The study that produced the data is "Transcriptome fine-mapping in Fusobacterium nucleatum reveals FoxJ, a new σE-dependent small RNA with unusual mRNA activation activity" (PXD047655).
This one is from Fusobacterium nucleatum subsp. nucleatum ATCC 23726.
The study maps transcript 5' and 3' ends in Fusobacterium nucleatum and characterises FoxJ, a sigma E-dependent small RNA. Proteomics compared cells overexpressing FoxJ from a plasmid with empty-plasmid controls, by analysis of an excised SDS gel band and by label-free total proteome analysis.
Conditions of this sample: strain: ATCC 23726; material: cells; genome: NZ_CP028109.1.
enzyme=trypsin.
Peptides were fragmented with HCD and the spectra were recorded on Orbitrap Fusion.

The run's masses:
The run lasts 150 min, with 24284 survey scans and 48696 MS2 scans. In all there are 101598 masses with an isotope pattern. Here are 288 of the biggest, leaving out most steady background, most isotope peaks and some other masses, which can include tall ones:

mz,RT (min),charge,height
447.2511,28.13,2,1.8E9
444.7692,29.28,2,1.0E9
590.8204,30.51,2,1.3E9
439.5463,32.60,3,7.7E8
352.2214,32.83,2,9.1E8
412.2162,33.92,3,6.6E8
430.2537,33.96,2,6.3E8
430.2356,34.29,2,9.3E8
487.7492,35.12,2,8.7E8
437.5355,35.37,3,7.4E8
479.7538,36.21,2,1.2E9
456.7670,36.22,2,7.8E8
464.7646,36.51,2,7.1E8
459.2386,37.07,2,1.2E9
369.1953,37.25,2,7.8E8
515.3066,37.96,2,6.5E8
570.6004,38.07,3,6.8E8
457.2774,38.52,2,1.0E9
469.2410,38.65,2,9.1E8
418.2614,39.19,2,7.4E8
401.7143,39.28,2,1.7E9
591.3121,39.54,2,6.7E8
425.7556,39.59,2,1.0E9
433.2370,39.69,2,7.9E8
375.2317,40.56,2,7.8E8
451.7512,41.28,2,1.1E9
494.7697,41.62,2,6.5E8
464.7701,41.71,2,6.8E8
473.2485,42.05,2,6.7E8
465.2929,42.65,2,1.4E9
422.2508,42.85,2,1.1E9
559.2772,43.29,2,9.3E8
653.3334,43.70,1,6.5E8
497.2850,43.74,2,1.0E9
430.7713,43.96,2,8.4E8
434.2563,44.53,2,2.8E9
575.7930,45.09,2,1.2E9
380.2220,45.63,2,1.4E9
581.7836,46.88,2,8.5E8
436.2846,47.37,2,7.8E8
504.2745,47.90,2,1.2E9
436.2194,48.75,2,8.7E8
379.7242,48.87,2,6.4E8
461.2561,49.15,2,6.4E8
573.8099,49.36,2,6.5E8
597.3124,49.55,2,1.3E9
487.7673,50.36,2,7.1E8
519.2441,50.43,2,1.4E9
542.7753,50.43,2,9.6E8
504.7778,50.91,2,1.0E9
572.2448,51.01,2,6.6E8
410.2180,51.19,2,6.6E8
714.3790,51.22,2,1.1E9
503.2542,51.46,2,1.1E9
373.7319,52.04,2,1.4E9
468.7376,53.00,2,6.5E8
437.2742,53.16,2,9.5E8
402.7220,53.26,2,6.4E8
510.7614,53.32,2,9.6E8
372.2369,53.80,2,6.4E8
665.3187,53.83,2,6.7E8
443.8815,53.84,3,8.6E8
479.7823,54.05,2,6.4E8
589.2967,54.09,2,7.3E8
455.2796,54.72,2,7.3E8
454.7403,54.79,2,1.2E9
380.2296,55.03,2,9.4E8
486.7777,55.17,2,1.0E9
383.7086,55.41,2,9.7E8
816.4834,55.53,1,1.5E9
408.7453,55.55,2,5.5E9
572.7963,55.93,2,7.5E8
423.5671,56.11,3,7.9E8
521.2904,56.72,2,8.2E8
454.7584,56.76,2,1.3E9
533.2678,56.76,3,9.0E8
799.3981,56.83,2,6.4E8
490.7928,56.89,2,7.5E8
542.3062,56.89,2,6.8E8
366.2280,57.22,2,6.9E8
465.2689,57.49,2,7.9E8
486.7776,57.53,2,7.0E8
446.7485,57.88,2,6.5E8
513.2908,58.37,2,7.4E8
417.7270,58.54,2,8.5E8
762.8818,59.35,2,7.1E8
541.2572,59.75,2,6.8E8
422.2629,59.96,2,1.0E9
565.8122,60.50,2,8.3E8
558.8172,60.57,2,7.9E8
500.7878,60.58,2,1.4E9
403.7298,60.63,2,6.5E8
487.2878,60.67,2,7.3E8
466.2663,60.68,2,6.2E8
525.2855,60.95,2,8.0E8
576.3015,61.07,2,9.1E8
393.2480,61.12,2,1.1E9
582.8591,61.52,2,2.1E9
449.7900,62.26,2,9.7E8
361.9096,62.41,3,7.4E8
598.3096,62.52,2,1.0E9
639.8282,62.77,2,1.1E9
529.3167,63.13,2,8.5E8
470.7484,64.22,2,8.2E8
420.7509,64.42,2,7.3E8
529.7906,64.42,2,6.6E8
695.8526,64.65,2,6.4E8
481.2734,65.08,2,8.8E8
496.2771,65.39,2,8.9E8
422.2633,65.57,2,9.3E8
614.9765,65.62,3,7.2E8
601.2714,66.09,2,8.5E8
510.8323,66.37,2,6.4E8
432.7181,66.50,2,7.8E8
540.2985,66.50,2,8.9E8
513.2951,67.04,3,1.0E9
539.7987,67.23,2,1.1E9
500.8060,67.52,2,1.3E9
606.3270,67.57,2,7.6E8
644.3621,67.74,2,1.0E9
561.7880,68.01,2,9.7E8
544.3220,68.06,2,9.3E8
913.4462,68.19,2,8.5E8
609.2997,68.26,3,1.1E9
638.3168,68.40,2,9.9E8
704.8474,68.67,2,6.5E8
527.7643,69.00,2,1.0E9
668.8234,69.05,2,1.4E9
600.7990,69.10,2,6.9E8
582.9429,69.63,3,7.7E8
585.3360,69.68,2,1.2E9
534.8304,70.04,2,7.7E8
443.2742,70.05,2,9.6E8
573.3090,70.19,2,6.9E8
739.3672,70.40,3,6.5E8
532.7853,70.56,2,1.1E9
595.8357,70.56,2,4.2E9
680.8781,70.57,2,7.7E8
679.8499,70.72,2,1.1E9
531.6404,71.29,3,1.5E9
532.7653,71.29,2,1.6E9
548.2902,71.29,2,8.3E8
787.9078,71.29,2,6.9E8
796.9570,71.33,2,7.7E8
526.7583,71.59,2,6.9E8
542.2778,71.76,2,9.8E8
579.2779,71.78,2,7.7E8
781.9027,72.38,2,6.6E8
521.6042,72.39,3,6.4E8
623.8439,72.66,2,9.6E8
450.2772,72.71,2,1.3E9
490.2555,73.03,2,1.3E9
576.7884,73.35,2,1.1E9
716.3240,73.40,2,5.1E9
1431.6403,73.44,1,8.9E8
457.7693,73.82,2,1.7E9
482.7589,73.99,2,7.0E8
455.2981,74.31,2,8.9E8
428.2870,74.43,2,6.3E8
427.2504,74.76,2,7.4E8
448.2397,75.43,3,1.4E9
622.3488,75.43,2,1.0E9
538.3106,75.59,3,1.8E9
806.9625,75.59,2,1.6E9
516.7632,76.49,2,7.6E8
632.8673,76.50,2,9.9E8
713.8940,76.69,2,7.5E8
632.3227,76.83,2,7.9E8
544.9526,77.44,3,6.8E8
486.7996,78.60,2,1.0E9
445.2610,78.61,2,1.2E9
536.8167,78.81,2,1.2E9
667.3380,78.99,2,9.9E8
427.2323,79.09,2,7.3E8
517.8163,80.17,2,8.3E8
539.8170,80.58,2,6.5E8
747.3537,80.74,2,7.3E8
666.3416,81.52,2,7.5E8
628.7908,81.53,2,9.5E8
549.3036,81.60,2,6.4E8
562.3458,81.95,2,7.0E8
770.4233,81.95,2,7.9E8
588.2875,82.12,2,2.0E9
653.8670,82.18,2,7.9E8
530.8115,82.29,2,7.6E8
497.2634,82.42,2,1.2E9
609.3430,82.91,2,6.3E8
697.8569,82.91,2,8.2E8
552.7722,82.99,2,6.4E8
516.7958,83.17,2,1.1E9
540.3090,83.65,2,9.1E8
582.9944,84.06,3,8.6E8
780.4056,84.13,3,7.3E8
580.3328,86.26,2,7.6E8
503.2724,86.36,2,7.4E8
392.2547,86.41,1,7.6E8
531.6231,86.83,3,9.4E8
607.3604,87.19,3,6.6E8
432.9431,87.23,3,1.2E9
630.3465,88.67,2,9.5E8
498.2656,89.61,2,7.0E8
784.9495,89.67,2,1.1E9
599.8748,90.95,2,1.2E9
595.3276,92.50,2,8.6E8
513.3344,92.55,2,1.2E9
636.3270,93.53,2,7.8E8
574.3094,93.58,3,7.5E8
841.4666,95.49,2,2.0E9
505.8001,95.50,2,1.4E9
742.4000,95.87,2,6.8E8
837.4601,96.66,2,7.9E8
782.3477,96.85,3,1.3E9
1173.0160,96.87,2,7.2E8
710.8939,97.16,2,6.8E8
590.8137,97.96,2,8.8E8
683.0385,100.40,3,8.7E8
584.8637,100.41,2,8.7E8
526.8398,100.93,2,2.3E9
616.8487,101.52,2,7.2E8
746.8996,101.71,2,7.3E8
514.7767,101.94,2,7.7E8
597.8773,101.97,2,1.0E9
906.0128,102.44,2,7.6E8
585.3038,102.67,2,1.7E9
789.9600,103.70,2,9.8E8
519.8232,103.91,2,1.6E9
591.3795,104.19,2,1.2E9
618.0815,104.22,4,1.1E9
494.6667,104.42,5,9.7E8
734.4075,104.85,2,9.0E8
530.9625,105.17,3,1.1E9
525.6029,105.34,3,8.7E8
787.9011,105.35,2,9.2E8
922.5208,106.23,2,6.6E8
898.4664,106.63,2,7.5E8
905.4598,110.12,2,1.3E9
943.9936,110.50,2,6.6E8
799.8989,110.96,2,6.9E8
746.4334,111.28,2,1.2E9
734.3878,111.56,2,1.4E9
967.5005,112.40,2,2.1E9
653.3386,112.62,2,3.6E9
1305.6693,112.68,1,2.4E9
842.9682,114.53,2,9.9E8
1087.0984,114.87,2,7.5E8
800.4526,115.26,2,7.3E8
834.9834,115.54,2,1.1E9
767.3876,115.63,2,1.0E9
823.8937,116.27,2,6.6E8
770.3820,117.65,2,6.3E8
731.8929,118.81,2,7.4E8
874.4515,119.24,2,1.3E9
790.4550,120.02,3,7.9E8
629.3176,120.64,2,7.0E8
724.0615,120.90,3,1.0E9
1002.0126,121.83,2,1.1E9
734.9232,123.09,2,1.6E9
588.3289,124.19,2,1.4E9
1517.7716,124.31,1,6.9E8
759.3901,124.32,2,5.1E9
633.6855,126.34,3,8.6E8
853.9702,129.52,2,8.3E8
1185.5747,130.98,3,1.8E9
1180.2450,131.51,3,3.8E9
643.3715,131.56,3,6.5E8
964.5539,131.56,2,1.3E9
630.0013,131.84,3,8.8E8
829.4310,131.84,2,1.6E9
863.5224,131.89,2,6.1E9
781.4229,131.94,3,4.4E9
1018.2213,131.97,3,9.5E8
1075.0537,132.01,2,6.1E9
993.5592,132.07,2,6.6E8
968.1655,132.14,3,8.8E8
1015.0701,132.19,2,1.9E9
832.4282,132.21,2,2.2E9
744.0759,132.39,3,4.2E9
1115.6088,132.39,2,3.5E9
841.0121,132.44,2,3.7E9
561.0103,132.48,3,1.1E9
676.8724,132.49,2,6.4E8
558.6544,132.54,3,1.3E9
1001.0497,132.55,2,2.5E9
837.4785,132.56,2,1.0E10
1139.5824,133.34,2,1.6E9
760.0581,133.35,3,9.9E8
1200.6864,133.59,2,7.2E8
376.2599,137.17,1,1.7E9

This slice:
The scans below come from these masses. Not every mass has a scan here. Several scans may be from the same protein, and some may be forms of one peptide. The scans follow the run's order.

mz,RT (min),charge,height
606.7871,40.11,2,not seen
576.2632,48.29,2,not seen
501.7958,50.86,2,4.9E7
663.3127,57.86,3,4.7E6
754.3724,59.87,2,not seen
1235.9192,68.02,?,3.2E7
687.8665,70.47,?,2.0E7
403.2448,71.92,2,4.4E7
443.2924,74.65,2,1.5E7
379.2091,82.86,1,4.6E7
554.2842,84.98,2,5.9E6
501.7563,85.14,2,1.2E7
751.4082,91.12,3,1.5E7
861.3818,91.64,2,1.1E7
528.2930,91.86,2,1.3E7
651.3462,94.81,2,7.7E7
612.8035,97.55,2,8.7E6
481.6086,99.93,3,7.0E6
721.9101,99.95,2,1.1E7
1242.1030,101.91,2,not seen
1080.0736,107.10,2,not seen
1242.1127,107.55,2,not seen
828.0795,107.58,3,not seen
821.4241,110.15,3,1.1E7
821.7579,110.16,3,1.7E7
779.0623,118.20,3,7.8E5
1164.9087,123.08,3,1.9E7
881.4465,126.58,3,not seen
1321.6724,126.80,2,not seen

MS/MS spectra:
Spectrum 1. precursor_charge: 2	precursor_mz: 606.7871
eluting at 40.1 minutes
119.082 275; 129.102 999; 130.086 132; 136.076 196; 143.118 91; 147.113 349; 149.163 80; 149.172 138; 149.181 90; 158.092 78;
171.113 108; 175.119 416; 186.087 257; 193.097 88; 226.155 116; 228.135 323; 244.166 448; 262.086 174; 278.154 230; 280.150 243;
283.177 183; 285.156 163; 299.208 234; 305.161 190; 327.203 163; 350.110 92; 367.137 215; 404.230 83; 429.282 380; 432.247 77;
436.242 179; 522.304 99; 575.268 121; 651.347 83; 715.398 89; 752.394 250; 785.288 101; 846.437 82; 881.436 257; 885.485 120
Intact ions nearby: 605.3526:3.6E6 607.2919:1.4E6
Peak assignments: 147.11 y1, 244.17 y2, 715.40 y7, 846.44 y8, 367.14 b3, 785.29 b7, 129.10 y1-H2O, 130.09 y1-NH3, 226.16 y2-H2O, 350.11 b3-NH3
Plausible peptides:
#1 DNHMTGEIAPK, 0.99

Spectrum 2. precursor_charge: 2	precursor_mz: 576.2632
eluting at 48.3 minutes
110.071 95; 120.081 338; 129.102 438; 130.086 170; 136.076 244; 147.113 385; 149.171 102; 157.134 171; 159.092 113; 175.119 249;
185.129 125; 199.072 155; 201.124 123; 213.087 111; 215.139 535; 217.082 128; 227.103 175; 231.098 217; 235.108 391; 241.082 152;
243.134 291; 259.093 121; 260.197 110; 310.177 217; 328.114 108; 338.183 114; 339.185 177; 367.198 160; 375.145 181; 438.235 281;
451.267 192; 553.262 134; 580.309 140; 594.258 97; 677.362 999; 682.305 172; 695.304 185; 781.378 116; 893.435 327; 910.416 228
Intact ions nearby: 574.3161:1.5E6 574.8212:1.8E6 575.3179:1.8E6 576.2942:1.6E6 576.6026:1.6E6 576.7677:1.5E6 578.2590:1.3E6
Peak assignments: 175.12 y1, 338.18 y2, 451.27 y3, 580.31 y4, 677.36 y5, 339.19 y5 2+, 893.44 y7, 259.09 b2, 241.08 b2-H2O, 328.11 b3-H2O, 231.10 a2, 136.08 immonium Y
Plausible peptides:
#1 EESEPEIYR, 0.99

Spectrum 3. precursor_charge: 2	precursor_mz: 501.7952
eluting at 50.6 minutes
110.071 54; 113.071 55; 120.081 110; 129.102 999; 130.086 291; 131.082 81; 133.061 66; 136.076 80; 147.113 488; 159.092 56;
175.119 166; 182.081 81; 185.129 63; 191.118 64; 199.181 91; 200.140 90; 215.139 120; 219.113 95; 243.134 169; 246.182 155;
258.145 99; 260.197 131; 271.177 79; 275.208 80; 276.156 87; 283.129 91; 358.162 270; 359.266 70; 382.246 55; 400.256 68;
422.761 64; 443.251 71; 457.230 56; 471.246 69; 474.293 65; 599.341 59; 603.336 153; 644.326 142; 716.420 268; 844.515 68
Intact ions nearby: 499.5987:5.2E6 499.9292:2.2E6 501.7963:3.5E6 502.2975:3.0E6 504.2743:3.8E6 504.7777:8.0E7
Peak assignments: 147.11 y1, 246.18 y2, 359.27 y3, 474.29 y4, 603.34 y5, 716.42 y6, 844.52 y7, 422.76 y7 2+, 400.26 b4, 644.33 b6, 129.10 y1-H2O, 130.09 y1-NH3, 382.25 b4-H2O, 131.08 a2, 358.16 int. IED, 457.23 int. EDIV, 471.25 int. IEDI
Plausible peptides:
#1 GTKIEDIVK, 0.99

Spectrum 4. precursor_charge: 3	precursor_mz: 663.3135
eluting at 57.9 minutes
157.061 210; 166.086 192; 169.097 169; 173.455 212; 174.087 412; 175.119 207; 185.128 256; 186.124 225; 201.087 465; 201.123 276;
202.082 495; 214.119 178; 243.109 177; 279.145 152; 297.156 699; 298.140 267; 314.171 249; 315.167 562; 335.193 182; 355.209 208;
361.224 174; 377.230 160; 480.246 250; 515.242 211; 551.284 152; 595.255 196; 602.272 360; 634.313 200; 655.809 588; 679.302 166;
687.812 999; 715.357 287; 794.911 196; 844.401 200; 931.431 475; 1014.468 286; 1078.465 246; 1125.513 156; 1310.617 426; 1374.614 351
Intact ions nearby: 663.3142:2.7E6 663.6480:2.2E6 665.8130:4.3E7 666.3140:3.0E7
Peak assignments: 355.21 y3, 602.27 y5, 715.36 y6, 844.40 y7, 931.43 y8, 1078.47 y9, 1374.61 y12, 687.81 y12 2+, 202.08 b2, 315.17 b3, 515.24 b5, 201.12 y2-NH3, 1014.47 y9-CH4SO, 595.26 y10-NH3 2+, 1310.62 y12-CH4SO, 655.81 y12-CH4SO 2+, 679.30 y12-NH3 2+, 297.16 b3-H2O, 298.14 b3-NH3, 174.09 a2, 169.10 int. PA, 185.13 int. LA, 201.09 int. AE, 314.17 int. LAE
Plausible peptides:
#1 NSLAEVPAQM[+15.9949]SELSC[+57.0215]HAK, 0.99

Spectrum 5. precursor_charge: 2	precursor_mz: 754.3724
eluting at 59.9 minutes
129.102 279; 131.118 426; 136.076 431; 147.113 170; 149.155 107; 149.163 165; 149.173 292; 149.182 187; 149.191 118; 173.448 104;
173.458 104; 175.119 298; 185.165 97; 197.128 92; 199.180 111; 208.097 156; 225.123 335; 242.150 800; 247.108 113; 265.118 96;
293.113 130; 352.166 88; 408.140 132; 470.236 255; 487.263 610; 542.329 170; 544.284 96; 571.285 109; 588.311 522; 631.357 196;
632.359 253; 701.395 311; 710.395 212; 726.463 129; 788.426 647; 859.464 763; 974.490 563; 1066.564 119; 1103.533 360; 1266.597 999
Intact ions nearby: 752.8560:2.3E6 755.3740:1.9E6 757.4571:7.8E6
Peak assignments: 175.12 y1, 487.26 y4, 588.31 y5, 701.40 y6, 788.43 y7, 859.46 y8, 974.49 y9, 1103.53 y10, 1266.60 y11, 242.15 b2, 470.24 y4-NH3, 571.29 y5-NH3, 225.12 b2-NH3, 265.12 int. YE-CO, 293.11 int. YE, 408.14 int. YED, 136.08 immonium Y
Plausible peptides:
#1 IQYEDASITPNTR, 0.99

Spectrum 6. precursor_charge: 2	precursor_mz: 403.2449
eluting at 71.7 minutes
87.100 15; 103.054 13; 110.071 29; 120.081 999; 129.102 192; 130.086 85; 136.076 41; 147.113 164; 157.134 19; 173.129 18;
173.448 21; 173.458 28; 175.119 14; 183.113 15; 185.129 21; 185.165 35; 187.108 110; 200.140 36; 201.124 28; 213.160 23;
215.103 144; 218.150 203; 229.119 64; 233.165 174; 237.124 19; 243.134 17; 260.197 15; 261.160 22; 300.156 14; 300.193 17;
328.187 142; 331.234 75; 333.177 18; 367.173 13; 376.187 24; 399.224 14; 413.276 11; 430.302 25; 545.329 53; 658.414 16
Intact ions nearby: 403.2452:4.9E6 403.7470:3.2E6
Peak assignments: 147.11 y1, 218.15 y2, 331.23 y3, 430.30 y4, 545.33 y5, 658.41 y6, 261.16 b2, 376.19 b3, 129.10 y1-H2O, 130.09 y1-NH3, 200.14 y2-H2O, 201.12 y2-NH3, 413.28 y4-NH3, 233.17 a2, 157.13 int. IA-CO, 185.13 int. IA, 185.17 int. VI-CO, 187.11 int. DV-CO, 213.16 int. VI, 215.10 int. DV, 229.12 int. LD, 328.19 int. LDV, 399.22 int. DVIA, 120.08 immonium F
Plausible peptides:
#1 FLDVIAK, 0.99

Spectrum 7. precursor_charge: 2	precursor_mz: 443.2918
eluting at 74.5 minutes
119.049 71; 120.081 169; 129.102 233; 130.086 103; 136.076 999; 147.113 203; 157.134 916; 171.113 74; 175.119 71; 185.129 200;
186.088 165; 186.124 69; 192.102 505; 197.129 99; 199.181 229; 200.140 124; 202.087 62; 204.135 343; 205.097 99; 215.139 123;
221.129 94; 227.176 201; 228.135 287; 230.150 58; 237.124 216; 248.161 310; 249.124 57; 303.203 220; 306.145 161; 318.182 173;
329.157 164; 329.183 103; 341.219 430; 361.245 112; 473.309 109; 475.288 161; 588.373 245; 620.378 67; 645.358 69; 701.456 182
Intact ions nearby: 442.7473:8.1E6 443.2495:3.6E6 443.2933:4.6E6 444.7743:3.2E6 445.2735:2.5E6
Peak assignments: 147.11 y1, 248.16 y2, 361.25 y3, 475.29 y4, 588.37 y5, 701.46 y6, 185.13 b2, 129.10 y1-H2O, 130.09 y1-NH3, 230.15 y2-H2O, 157.13 a2, 329.18 int. NIT, 341.22 int. ILN
Plausible peptides:
#1 AIILNITK, 0.99

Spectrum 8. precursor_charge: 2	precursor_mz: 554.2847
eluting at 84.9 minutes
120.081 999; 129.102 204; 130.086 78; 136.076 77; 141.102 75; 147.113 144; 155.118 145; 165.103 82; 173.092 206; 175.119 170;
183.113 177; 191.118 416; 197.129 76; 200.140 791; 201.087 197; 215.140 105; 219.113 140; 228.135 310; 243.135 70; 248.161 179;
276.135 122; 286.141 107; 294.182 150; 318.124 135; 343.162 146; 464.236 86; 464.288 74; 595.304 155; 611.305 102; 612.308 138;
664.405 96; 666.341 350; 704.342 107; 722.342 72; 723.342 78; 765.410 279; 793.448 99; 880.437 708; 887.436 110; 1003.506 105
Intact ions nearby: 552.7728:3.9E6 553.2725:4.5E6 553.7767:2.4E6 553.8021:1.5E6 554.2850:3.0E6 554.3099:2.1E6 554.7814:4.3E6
Peak assignments: 175.12 y1, 595.30 y4, 666.34 y5, 765.41 y6, 880.44 y7, 228.14 b2, 343.16 b3, 318.12 y2-NH3, 200.14 a2, 191.12 int. AF-CO, 219.11 int. AF, 286.14 int. DVA, 120.08 immonium F
Plausible peptides:
#1 NIDVAFIC[+57.0215]R, 0.99

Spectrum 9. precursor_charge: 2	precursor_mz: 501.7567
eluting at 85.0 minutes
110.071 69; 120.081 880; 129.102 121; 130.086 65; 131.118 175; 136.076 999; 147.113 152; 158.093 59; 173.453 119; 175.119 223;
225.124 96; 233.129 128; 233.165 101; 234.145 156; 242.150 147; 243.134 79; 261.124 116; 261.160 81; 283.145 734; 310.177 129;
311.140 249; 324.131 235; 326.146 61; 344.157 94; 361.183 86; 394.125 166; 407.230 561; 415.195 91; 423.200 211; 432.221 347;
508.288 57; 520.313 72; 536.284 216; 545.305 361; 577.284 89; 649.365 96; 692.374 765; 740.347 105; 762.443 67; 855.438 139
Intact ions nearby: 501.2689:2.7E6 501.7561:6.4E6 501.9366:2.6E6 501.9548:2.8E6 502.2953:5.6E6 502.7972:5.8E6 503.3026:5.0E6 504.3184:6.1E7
Peak assignments: 175.12 y1, 361.18 y3, 432.22 y4, 545.31 y5, 692.37 y6, 855.44 y7, 311.14 b2, 158.09 y1-NH3, 344.16 y3-NH3, 415.20 y4-NH3, 283.15 a2, 233.17 int. FL-CO, 242.15 int. LAG, 261.16 int. FL, 120.08 immonium F, 136.08 immonium Y
Plausible peptides:
#1 FYFLAGER, 0.99
Probably mixed in: GEHVLIIYDDLSK, 3+, precursor 501.27. Ions: 147.11 y1, 234.15 y2, 324.13 b3, 423.20 b4, 536.28 b5, 577.28 y5, 649.37 b6, 740.35 y6

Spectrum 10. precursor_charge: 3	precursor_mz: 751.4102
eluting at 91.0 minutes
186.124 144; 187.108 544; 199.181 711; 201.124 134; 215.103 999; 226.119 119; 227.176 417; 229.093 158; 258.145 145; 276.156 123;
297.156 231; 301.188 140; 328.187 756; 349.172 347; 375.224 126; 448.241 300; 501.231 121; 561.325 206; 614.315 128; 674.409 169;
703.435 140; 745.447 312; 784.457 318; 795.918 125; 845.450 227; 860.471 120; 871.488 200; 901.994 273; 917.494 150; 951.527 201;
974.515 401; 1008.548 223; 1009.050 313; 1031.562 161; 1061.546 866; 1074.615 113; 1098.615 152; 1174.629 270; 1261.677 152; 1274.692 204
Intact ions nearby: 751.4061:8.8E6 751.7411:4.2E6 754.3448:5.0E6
Peak assignments: 276.16 y2, 375.22 y3, 784.46 y7, 871.49 y8, 1098.62 y10, 1261.68 y11, 258.15 y2-H2O, 1061.55 y20-NH3 2+, 297.16 int. PAQ
Plausible peptides:
#1 LGINNVTAAHYNLSPAQLVEK, 0.90

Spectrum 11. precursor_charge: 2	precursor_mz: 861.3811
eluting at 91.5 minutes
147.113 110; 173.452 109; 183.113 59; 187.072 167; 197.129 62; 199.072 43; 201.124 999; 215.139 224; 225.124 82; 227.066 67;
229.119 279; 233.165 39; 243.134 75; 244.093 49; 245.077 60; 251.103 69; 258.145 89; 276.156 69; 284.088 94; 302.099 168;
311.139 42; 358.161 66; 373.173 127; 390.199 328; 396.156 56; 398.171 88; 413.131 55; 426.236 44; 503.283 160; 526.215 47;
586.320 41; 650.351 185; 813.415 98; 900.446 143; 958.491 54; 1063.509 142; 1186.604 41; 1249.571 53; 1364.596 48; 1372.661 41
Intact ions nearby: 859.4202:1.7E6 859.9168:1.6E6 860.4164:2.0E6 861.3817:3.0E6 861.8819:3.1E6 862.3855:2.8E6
Peak assignments: 147.11 y1, 276.16 y2, 390.20 y3, 503.28 y4, 650.35 y5, 813.42 y6, 900.45 y7, 1063.51 y8, 1249.57 y10, 1364.60 y11, 229.12 b2, 358.16 b3, 258.15 y2-H2O, 373.17 y3-NH3, 201.12 a2, 187.07 int. GE, 215.14 int. LE-CO, 225.12 int. LE-H2O, 227.07 int. ED-H2O, 243.13 int. LE, 244.09 int. NE, 245.08 int. ED, 251.10 int. YS, 284.09 int. EDG-H2O, 302.10 int. EDG, 311.14 int. YF, 398.17 int. SYF
Plausible peptides:
#1 DLEDGEYSYFINEK, 0.99

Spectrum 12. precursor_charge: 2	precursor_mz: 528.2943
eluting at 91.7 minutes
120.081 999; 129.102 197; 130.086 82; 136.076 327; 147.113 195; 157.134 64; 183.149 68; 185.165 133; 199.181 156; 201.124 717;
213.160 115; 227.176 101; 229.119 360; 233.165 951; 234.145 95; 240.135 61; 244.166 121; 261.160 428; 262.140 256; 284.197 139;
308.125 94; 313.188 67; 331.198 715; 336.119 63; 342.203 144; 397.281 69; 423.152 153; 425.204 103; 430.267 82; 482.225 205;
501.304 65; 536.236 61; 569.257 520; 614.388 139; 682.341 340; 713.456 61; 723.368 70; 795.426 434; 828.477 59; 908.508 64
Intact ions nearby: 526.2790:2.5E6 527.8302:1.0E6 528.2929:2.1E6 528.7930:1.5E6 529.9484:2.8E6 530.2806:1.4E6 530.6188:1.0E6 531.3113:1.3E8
Peak assignments: 147.11 y1, 262.14 y2, 425.20 y3, 482.23 y4, 569.26 y5, 682.34 y6, 795.43 y7, 908.51 y8, 261.16 b2, 129.10 y1-H2O, 130.09 y1-NH3, 233.17 a2, 199.18 int. LL-CO, 201.12 int. LS, 227.18 int. LL, 308.13 int. SGY, 336.12 int. GYD, 423.15 int. SGYD, 120.08 immonium F, 136.08 immonium Y
Plausible peptides:
#1 FLLLSGYDK, 0.99
Probably mixed in: DILVLAVPSK, 2+, precursor 527.83. Ions: 229.12 b2, 234.15 y2, 331.20 y3, 342.20 b3, 430.27 y4, 501.30 y5, 614.39 y6, 713.46 y7

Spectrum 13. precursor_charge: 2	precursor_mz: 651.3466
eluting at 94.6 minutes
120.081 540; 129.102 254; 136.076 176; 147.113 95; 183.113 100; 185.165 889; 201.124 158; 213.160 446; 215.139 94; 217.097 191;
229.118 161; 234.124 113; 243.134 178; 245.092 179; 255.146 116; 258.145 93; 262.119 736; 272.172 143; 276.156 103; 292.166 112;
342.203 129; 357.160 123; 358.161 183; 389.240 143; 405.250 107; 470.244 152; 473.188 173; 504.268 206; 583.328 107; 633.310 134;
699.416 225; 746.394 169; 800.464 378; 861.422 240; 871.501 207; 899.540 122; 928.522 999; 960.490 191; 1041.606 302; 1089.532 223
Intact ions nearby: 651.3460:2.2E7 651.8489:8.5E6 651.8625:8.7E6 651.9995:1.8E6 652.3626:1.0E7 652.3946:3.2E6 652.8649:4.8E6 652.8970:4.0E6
Peak assignments: 147.11 y1, 276.16 y2, 389.24 y3, 504.27 y4, 633.31 y5, 746.39 y6, 861.42 y7, 960.49 y8, 1089.53 y9, 213.16 b2, 342.20 b3, 129.10 y1-H2O, 258.15 y2-H2O, 185.17 a2, 358.16 int. DLE, 473.19 int. DLED
Plausible peptides:
#1 VLEVDLEDLEK, 0.99
Probably mixed in: FNIGATSINLPR, 2+, precursor 651.86. Ions: 262.12 b2, 272.17 y2, 699.42 y6, 800.46 y7, 871.50 y8, 928.52 y9, 1041.61 y10

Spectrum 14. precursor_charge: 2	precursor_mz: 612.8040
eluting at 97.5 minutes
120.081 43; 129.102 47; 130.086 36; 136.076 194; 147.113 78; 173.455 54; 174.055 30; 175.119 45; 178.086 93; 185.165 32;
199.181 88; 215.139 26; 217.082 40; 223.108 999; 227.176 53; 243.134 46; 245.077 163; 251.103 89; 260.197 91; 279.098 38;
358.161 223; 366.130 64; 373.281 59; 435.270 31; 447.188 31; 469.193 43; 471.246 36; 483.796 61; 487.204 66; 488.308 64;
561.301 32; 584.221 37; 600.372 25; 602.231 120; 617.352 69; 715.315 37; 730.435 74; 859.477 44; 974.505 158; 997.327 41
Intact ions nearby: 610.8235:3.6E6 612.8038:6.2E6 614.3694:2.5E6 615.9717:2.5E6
Peak assignments: 147.11 y1, 260.20 y2, 373.28 y3, 488.31 y4, 617.35 y5, 730.44 y6, 859.48 y7, 974.51 y8, 251.10 b2, 366.13 b3, 129.10 y1-H2O, 130.09 y1-NH3, 223.11 a2, 199.18 int. IL-CO, 215.14 int. EL-CO, 217.08 int. DE-CO, 227.18 int. IL, 243.13 int. EL, 245.08 int. DE, 279.10 int. YD, 358.16 int. DEL, 471.25 int. LEDI, 487.20 int. DELE, 136.08 immonium Y
Plausible peptides:
#1 SYDELEDILK, 0.99

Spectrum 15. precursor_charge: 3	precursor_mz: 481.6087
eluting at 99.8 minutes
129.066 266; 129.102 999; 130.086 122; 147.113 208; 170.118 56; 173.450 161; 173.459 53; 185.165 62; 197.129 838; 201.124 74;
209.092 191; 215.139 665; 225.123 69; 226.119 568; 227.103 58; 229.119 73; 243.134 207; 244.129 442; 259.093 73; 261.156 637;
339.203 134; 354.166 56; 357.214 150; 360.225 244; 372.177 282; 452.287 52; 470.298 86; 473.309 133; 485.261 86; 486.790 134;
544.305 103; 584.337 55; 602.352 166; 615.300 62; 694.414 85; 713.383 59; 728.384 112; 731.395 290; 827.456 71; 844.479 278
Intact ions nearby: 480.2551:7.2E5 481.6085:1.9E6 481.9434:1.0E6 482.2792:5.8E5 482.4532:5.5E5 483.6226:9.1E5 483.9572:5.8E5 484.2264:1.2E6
Peak assignments: 147.11 y1, 261.16 y2, 360.23 y3, 473.31 y4, 602.35 y5, 731.40 y6, 844.48 y7, 486.79 y8 2+, 544.31 y9 2+, 243.13 b2, 129.10 y1-H2O, 130.09 y1-NH3, 244.13 y2-NH3, 584.34 y5-H2O, 713.38 y6-H2O, 827.46 y7-NH3, 225.12 b2-H2O, 694.41 b6-H2O, 215.14 a2, 201.12 int. ID-CO, 229.12 int. ID, 259.09 int. EE, 354.17 int. LEE-H2O, 357.21 int. IDK, 372.18 int. LEE, 470.30 int. IIDK, 485.26 int. LEEL
Plausible peptides:
#1 EIIDKLEELVNK, 0.99

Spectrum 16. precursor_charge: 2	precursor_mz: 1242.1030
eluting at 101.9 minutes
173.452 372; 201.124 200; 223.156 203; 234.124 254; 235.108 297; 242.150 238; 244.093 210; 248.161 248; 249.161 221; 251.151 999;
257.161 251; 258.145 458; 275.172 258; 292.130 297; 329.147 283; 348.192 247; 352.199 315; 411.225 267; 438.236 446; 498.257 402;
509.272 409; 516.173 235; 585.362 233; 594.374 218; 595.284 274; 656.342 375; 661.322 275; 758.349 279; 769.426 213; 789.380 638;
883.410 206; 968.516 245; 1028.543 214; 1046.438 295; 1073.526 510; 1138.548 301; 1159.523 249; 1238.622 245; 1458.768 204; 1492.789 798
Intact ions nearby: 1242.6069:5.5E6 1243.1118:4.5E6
Peak assignments: 275.17 y2, 438.24 y3, 509.27 y4, 656.34 y5, 769.43 y6, 968.52 y9, 251.15 b2, 352.20 b3, 595.28 b5, 758.35 b6, 1046.44 b8, 1159.52 b9, 257.16 y2-H2O, 258.15 y2-NH3, 223.16 a2, 242.15 int. GAI, 244.09 int. N[+0.9840]GA
Plausible peptides:
#1 LHTNEYC[+57.0215]QLN[+0.9840]GAIGAALFAYQK, 0.45
#2 IHTNEYC[+57.0215]QLN[+0.9840]GAIGAALFAYQK, 0.45
The sequence fits with Ile and with Leu.

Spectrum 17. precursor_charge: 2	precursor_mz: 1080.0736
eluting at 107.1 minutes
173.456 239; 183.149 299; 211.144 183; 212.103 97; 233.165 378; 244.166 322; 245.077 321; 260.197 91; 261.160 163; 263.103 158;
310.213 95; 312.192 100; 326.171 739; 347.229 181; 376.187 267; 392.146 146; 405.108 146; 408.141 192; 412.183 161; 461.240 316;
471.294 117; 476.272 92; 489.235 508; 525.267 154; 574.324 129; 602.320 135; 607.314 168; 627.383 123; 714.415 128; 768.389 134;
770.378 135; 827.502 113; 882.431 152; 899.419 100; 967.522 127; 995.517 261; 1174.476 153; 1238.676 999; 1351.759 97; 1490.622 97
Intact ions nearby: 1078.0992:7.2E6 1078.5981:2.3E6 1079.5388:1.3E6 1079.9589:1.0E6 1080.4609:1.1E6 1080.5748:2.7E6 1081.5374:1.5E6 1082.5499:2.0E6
Peak assignments: 244.17 y2, 471.29 y5, 627.38 y7, 714.42 y8, 827.50 y9, 1238.68 y13, 1351.76 y14, 326.17 int. PID, 412.18 int. PNAE, 489.24 int. YPID, 525.27 int. PNAEL, 602.32 int. PIDYI
Plausible peptides:
#1 VGYPIDYIPNAELSGVGGIPK, 0.90
Probably mixed in: LFDEYSDIC[+57.0215]DEYMESLK, 2+, precursor 1078.96. Ions: 260.20 y2, 261.16 b2, 347.23 y3, 376.19 b3, 476.27 y4, 607.31 y5, 770.38 y6, 899.42 y7, 1174.48 y9

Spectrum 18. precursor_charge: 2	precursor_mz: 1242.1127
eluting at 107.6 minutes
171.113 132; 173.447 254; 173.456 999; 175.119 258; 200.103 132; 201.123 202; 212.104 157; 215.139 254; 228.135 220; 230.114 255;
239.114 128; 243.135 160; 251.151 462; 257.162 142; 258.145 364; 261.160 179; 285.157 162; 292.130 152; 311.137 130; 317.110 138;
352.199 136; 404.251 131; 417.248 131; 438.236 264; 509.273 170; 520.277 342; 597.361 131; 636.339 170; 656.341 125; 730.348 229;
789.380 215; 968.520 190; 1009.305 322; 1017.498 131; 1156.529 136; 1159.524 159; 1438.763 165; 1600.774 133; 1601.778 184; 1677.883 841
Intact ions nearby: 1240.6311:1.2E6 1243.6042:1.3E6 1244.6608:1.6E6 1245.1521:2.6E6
Peak assignments: 438.24 y3, 509.27 y4, 656.34 y5, 968.52 y9, 251.15 b2, 352.20 b3, 1159.52 b9, 257.16 y2-H2O, 258.15 y2-NH3, 200.10 int. GAA, 285.16 int. LNG
Plausible peptides:
#1 LHTNEYC[+57.0215]QLNGAIGAALFAYQK selected as M+1, 0.40
#2 IHTNEYC[+57.0215]QLNGAIGAALFAYQK selected as M+1, 0.40
#3 LHTNEYC[+57.0215]QLN[+0.9840]GAIGAALFAYQK, 0.05

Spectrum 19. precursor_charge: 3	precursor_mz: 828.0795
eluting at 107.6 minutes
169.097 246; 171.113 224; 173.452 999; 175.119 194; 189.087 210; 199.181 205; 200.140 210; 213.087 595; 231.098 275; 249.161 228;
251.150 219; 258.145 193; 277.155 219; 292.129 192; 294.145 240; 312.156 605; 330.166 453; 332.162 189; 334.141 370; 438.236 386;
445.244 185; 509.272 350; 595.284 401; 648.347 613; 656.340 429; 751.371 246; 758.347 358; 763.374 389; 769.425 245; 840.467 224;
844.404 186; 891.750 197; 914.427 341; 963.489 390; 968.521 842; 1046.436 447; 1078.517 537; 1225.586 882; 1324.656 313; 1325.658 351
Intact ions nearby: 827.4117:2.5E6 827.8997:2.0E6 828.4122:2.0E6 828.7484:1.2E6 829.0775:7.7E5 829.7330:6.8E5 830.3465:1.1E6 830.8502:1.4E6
Peak assignments: 438.24 y3, 509.27 y4, 656.34 y5, 769.43 y6, 840.47 y7, 968.52 y9, 251.15 b2, 595.28 b5, 758.35 b6, 1046.44 b8, 258.15 y2-NH3
Plausible peptides:
#1 LHTNEYC[+57.0215]QLNGAIGAALFAYQK, 0.65
#2 IHTNEYC[+57.0215]QLNGAIGAALFAYQK, 0.25
The sequence fits with Ile and with Leu.

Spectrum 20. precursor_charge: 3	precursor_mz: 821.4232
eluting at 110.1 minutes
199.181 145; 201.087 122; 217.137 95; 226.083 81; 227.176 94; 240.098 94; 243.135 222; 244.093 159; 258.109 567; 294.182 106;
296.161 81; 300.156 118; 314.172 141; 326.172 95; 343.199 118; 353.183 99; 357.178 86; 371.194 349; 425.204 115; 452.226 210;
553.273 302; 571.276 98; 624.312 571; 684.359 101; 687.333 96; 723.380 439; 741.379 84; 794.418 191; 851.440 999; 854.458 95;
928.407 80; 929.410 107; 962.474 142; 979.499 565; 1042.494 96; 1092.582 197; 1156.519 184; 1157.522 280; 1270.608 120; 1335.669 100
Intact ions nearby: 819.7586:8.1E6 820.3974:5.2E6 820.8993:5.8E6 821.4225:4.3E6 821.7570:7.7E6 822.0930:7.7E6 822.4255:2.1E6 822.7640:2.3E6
Peak assignments: 452.23 y4, 553.27 y5, 624.31 y6, 723.38 y7, 794.42 y8, 851.44 y9, 979.50 y10, 1092.58 y11, 1335.67 y13, 201.09 b2, 314.17 b3, 571.28 b5, 684.36 b6, 741.38 b7, 854.46 b8, 962.47 y10-NH3, 296.16 b3-H2O, 425.20 b4-H2O, 226.08 int. NE-H2O, 240.10 int. EQ-H2O, 243.14 int. LE, 244.09 int. NE, 258.11 int. EQ, 343.20 int. AVAT, 353.18 int. LEQ-H2O, 357.18 int. NEL, 371.19 int. LEQ
Plausible peptides:
#1 EALEQIGLSSVNELQGAVATGYGR, 0.99

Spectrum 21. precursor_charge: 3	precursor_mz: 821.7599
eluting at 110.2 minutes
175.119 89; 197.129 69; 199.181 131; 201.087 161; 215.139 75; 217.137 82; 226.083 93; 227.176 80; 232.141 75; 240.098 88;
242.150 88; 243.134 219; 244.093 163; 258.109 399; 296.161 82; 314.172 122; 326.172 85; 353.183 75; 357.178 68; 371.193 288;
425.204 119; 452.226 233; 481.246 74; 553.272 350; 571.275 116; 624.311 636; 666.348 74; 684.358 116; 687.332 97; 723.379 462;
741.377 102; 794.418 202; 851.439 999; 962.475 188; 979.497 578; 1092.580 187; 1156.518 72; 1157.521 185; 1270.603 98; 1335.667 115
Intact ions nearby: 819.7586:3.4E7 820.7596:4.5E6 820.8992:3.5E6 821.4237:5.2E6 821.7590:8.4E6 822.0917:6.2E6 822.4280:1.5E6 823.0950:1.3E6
Peak assignments: 175.12 y1, 232.14 y2, 452.23 y4, 553.27 y5, 624.31 y6, 723.38 y7, 794.42 y8, 851.44 y9, 979.50 y10, 1092.58 y11, 1335.67 y13, 201.09 b2, 314.17 b3, 571.28 b5, 684.36 b6, 741.38 b7, 962.48 y10-NH3, 481.25 y10-H2O 2+, 296.16 b3-H2O, 425.20 b4-H2O, 666.35 b6-H2O, 215.14 int. LE-CO, 226.08 int. NE-H2O, 240.10 int. EQ-H2O, 242.15 int. QI, 243.13 int. LE, 244.09 int. NE, 258.11 int. EQ, 353.18 int. LEQ-H2O, 357.18 int. NEL, 371.19 int. LEQ
Plausible peptides:
#1 EALEQIGLSSVNELQGAVATGYGR selected as M+1, 0.90

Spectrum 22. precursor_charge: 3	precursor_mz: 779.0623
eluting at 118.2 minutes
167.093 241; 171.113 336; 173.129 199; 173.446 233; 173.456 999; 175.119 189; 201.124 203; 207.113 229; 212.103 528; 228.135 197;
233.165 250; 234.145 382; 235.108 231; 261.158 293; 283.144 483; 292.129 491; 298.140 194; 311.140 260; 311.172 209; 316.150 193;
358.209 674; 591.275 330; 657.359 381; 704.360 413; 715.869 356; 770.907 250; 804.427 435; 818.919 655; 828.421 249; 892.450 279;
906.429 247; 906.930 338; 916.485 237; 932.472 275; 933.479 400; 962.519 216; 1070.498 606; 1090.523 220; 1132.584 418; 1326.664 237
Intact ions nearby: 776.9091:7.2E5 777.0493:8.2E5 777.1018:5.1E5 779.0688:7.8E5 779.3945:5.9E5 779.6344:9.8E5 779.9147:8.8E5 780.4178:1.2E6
Peak assignments: 234.15 y2, 591.28 y6, 704.36 y7, 932.47 y9, 1132.58 y11, 1326.66 y12, 818.92 y15 2+, 892.45 y16 2+, 292.13 b3, 228.14 int. IGG, 311.17 int. PNV
Plausible peptides:
#1 GAYFLFPNVH[+57.0215]SIIDIGGQDSK, 0.40

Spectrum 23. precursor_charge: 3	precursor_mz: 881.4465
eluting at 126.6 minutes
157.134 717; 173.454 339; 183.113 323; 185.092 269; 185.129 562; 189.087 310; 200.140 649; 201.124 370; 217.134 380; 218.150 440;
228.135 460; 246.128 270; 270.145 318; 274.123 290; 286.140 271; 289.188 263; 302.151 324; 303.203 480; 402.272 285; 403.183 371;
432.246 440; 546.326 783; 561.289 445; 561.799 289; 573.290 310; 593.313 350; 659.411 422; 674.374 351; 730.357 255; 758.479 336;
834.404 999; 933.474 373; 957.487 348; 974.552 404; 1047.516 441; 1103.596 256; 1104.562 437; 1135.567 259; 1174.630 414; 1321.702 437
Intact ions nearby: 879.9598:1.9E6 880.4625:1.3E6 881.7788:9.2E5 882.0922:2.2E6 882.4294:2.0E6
Peak assignments: 218.15 y2, 546.33 y5, 659.41 y6, 758.48 y7, 974.55 y9, 1103.60 y10, 1174.63 y11, 1321.70 y12, 189.09 b2, 403.18 b4, 573.29 b6, 200.14 y2-H2O, 201.12 y2-NH3, 270.15 b3-H2O, 286.14 int. DVA
Plausible peptides:
#1 STVDVAISSTC[+57.0215]TVFAESEVISQLAK, 0.90

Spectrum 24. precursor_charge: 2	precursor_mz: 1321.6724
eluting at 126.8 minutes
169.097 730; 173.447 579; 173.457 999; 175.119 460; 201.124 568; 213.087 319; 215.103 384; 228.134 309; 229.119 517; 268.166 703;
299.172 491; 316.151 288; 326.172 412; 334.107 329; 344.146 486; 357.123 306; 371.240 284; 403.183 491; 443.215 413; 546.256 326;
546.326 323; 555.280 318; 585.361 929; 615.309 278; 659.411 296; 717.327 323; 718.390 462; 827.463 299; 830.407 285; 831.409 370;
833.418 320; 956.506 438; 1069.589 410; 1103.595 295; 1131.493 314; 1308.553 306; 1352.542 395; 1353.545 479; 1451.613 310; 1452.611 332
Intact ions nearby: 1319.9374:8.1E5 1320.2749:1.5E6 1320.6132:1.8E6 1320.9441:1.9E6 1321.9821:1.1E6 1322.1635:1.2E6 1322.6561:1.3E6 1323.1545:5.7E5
The same neutral mass as scan 23, in a different charge state and at about the same time. The peaks in common include that scan's b4, y5, y6 and y10.
Peak assignments: 546.33 y5, 659.41 y6, 1103.60 y10, 403.18 b4, 201.12 y2-NH3, 555.28 b6-H2O
Plausible peptides:
#1 STVDVAISSTC[+57.0215]TVFAESEVISQLAK, 0.60

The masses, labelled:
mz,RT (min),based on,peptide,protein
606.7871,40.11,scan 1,DNHMTGEIAPK,Putative dGTPase (D5RAB4)
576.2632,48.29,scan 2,EESEPEIYR,pckA
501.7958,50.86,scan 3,GTKIEDIVK,hgdC
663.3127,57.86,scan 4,NSLAEVPAQM[+15.9949]SELSC[+57.0215]HAK,hgdC
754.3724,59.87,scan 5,IQYEDASITPNTR,pckA
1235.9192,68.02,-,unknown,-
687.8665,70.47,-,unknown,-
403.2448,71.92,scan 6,FLDVIAK,hgdC
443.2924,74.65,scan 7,AIILNITK,Threonine/alanine tRNA ligase second additional domain protein (D5RFU2)
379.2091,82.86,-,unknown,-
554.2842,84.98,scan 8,NIDVAFIC[+57.0215]R,Putative dGTPase (D5RAB4)
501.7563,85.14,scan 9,FYFLAGER,Threonine/alanine tRNA ligase second additional domain protein (D5RFU2)
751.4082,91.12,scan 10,LGINNVTAAHYNLSPAQLVEK,pckA
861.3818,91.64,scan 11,DLEDGEYSYFINEK,Threonine/alanine tRNA ligase second additional domain protein (D5RFU2)
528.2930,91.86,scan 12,FLLLSGYDK,Threonine/alanine tRNA ligase second additional domain protein (D5RFU2)
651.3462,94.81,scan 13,VLEVDLEDLEK,hgdC
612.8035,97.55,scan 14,SYDELEDILK,Putative dGTPase (D5RAB4)
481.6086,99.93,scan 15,EIIDKLEELVNK,Threonine/alanine tRNA ligase second additional domain protein (D5RFU2)
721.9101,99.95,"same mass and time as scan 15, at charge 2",EIIDKLEELVNK,Threonine/alanine tRNA ligase second additional domain protein (D5RFU2)
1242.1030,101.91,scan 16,LHTNEYC[+57.0215]QLN[+0.9840]GAIGAALFAYQK (I or L uncertain),hgdC
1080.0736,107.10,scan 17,VGYPIDYIPNAELSGVGGIPK,pckA
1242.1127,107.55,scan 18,LHTNEYC[+57.0215]QLNGAIGAALFAYQK selected as M+1 (I or L uncertain),hgdC
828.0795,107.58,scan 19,LHTNEYC[+57.0215]QLNGAIGAALFAYQK (I or L uncertain),hgdC
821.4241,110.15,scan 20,EALEQIGLSSVNELQGAVATGYGR,hgdC
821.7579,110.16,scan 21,EALEQIGLSSVNELQGAVATGYGR selected as M+1,hgdC
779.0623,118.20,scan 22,GAYFLFPNVH[+57.0215]SIIDIGGQDSK (only a guess),"hgdC, if the peptide is right"
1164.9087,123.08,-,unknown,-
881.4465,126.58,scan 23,STVDVAISSTC[+57.0215]TVFAESEVISQLAK,hgdC
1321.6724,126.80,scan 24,STVDVAISSTC[+57.0215]TVFAESEVISQLAK (uncertain),"hgdC, if the peptide is right"

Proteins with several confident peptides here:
- Scans 1, 8 and 14: 3 peptides of Putative dGTPase (HMPREF0397_0149, D5RAB4). These scans cover residues 169-177, 215-225 and 381-390 of its 485 residues.
- Scans 2, 5, 10 and 17: 4 peptides of Phosphoenolpyruvate carboxykinase (ATP) (pckA, Q8REI2). These scans cover residues 7-27, 274-282 and 302-335 of its 525 residues.
- Scans 3, 4, 6, 13, 16, 18, 19, 20, 21 and 23: 7 peptides of (R)-2-hydroxyglutaryl-CoA dehydratase activator (hgdC, D5RC21). These scans cover residues 48-89, 136-153, 158-191 and 238-259 of its 265 residues. Scans 22 and 24 may belong here too.
- Scans 7, 9, 11, 12 and 15: 5 peptides of Threonine/alanine tRNA ligase second additional domain protein (HMPREF0397_2077, D5RFU2). These scans cover residues 56-69, 118-129, 207-214, 307-315 and 328-335 of its 373 residues.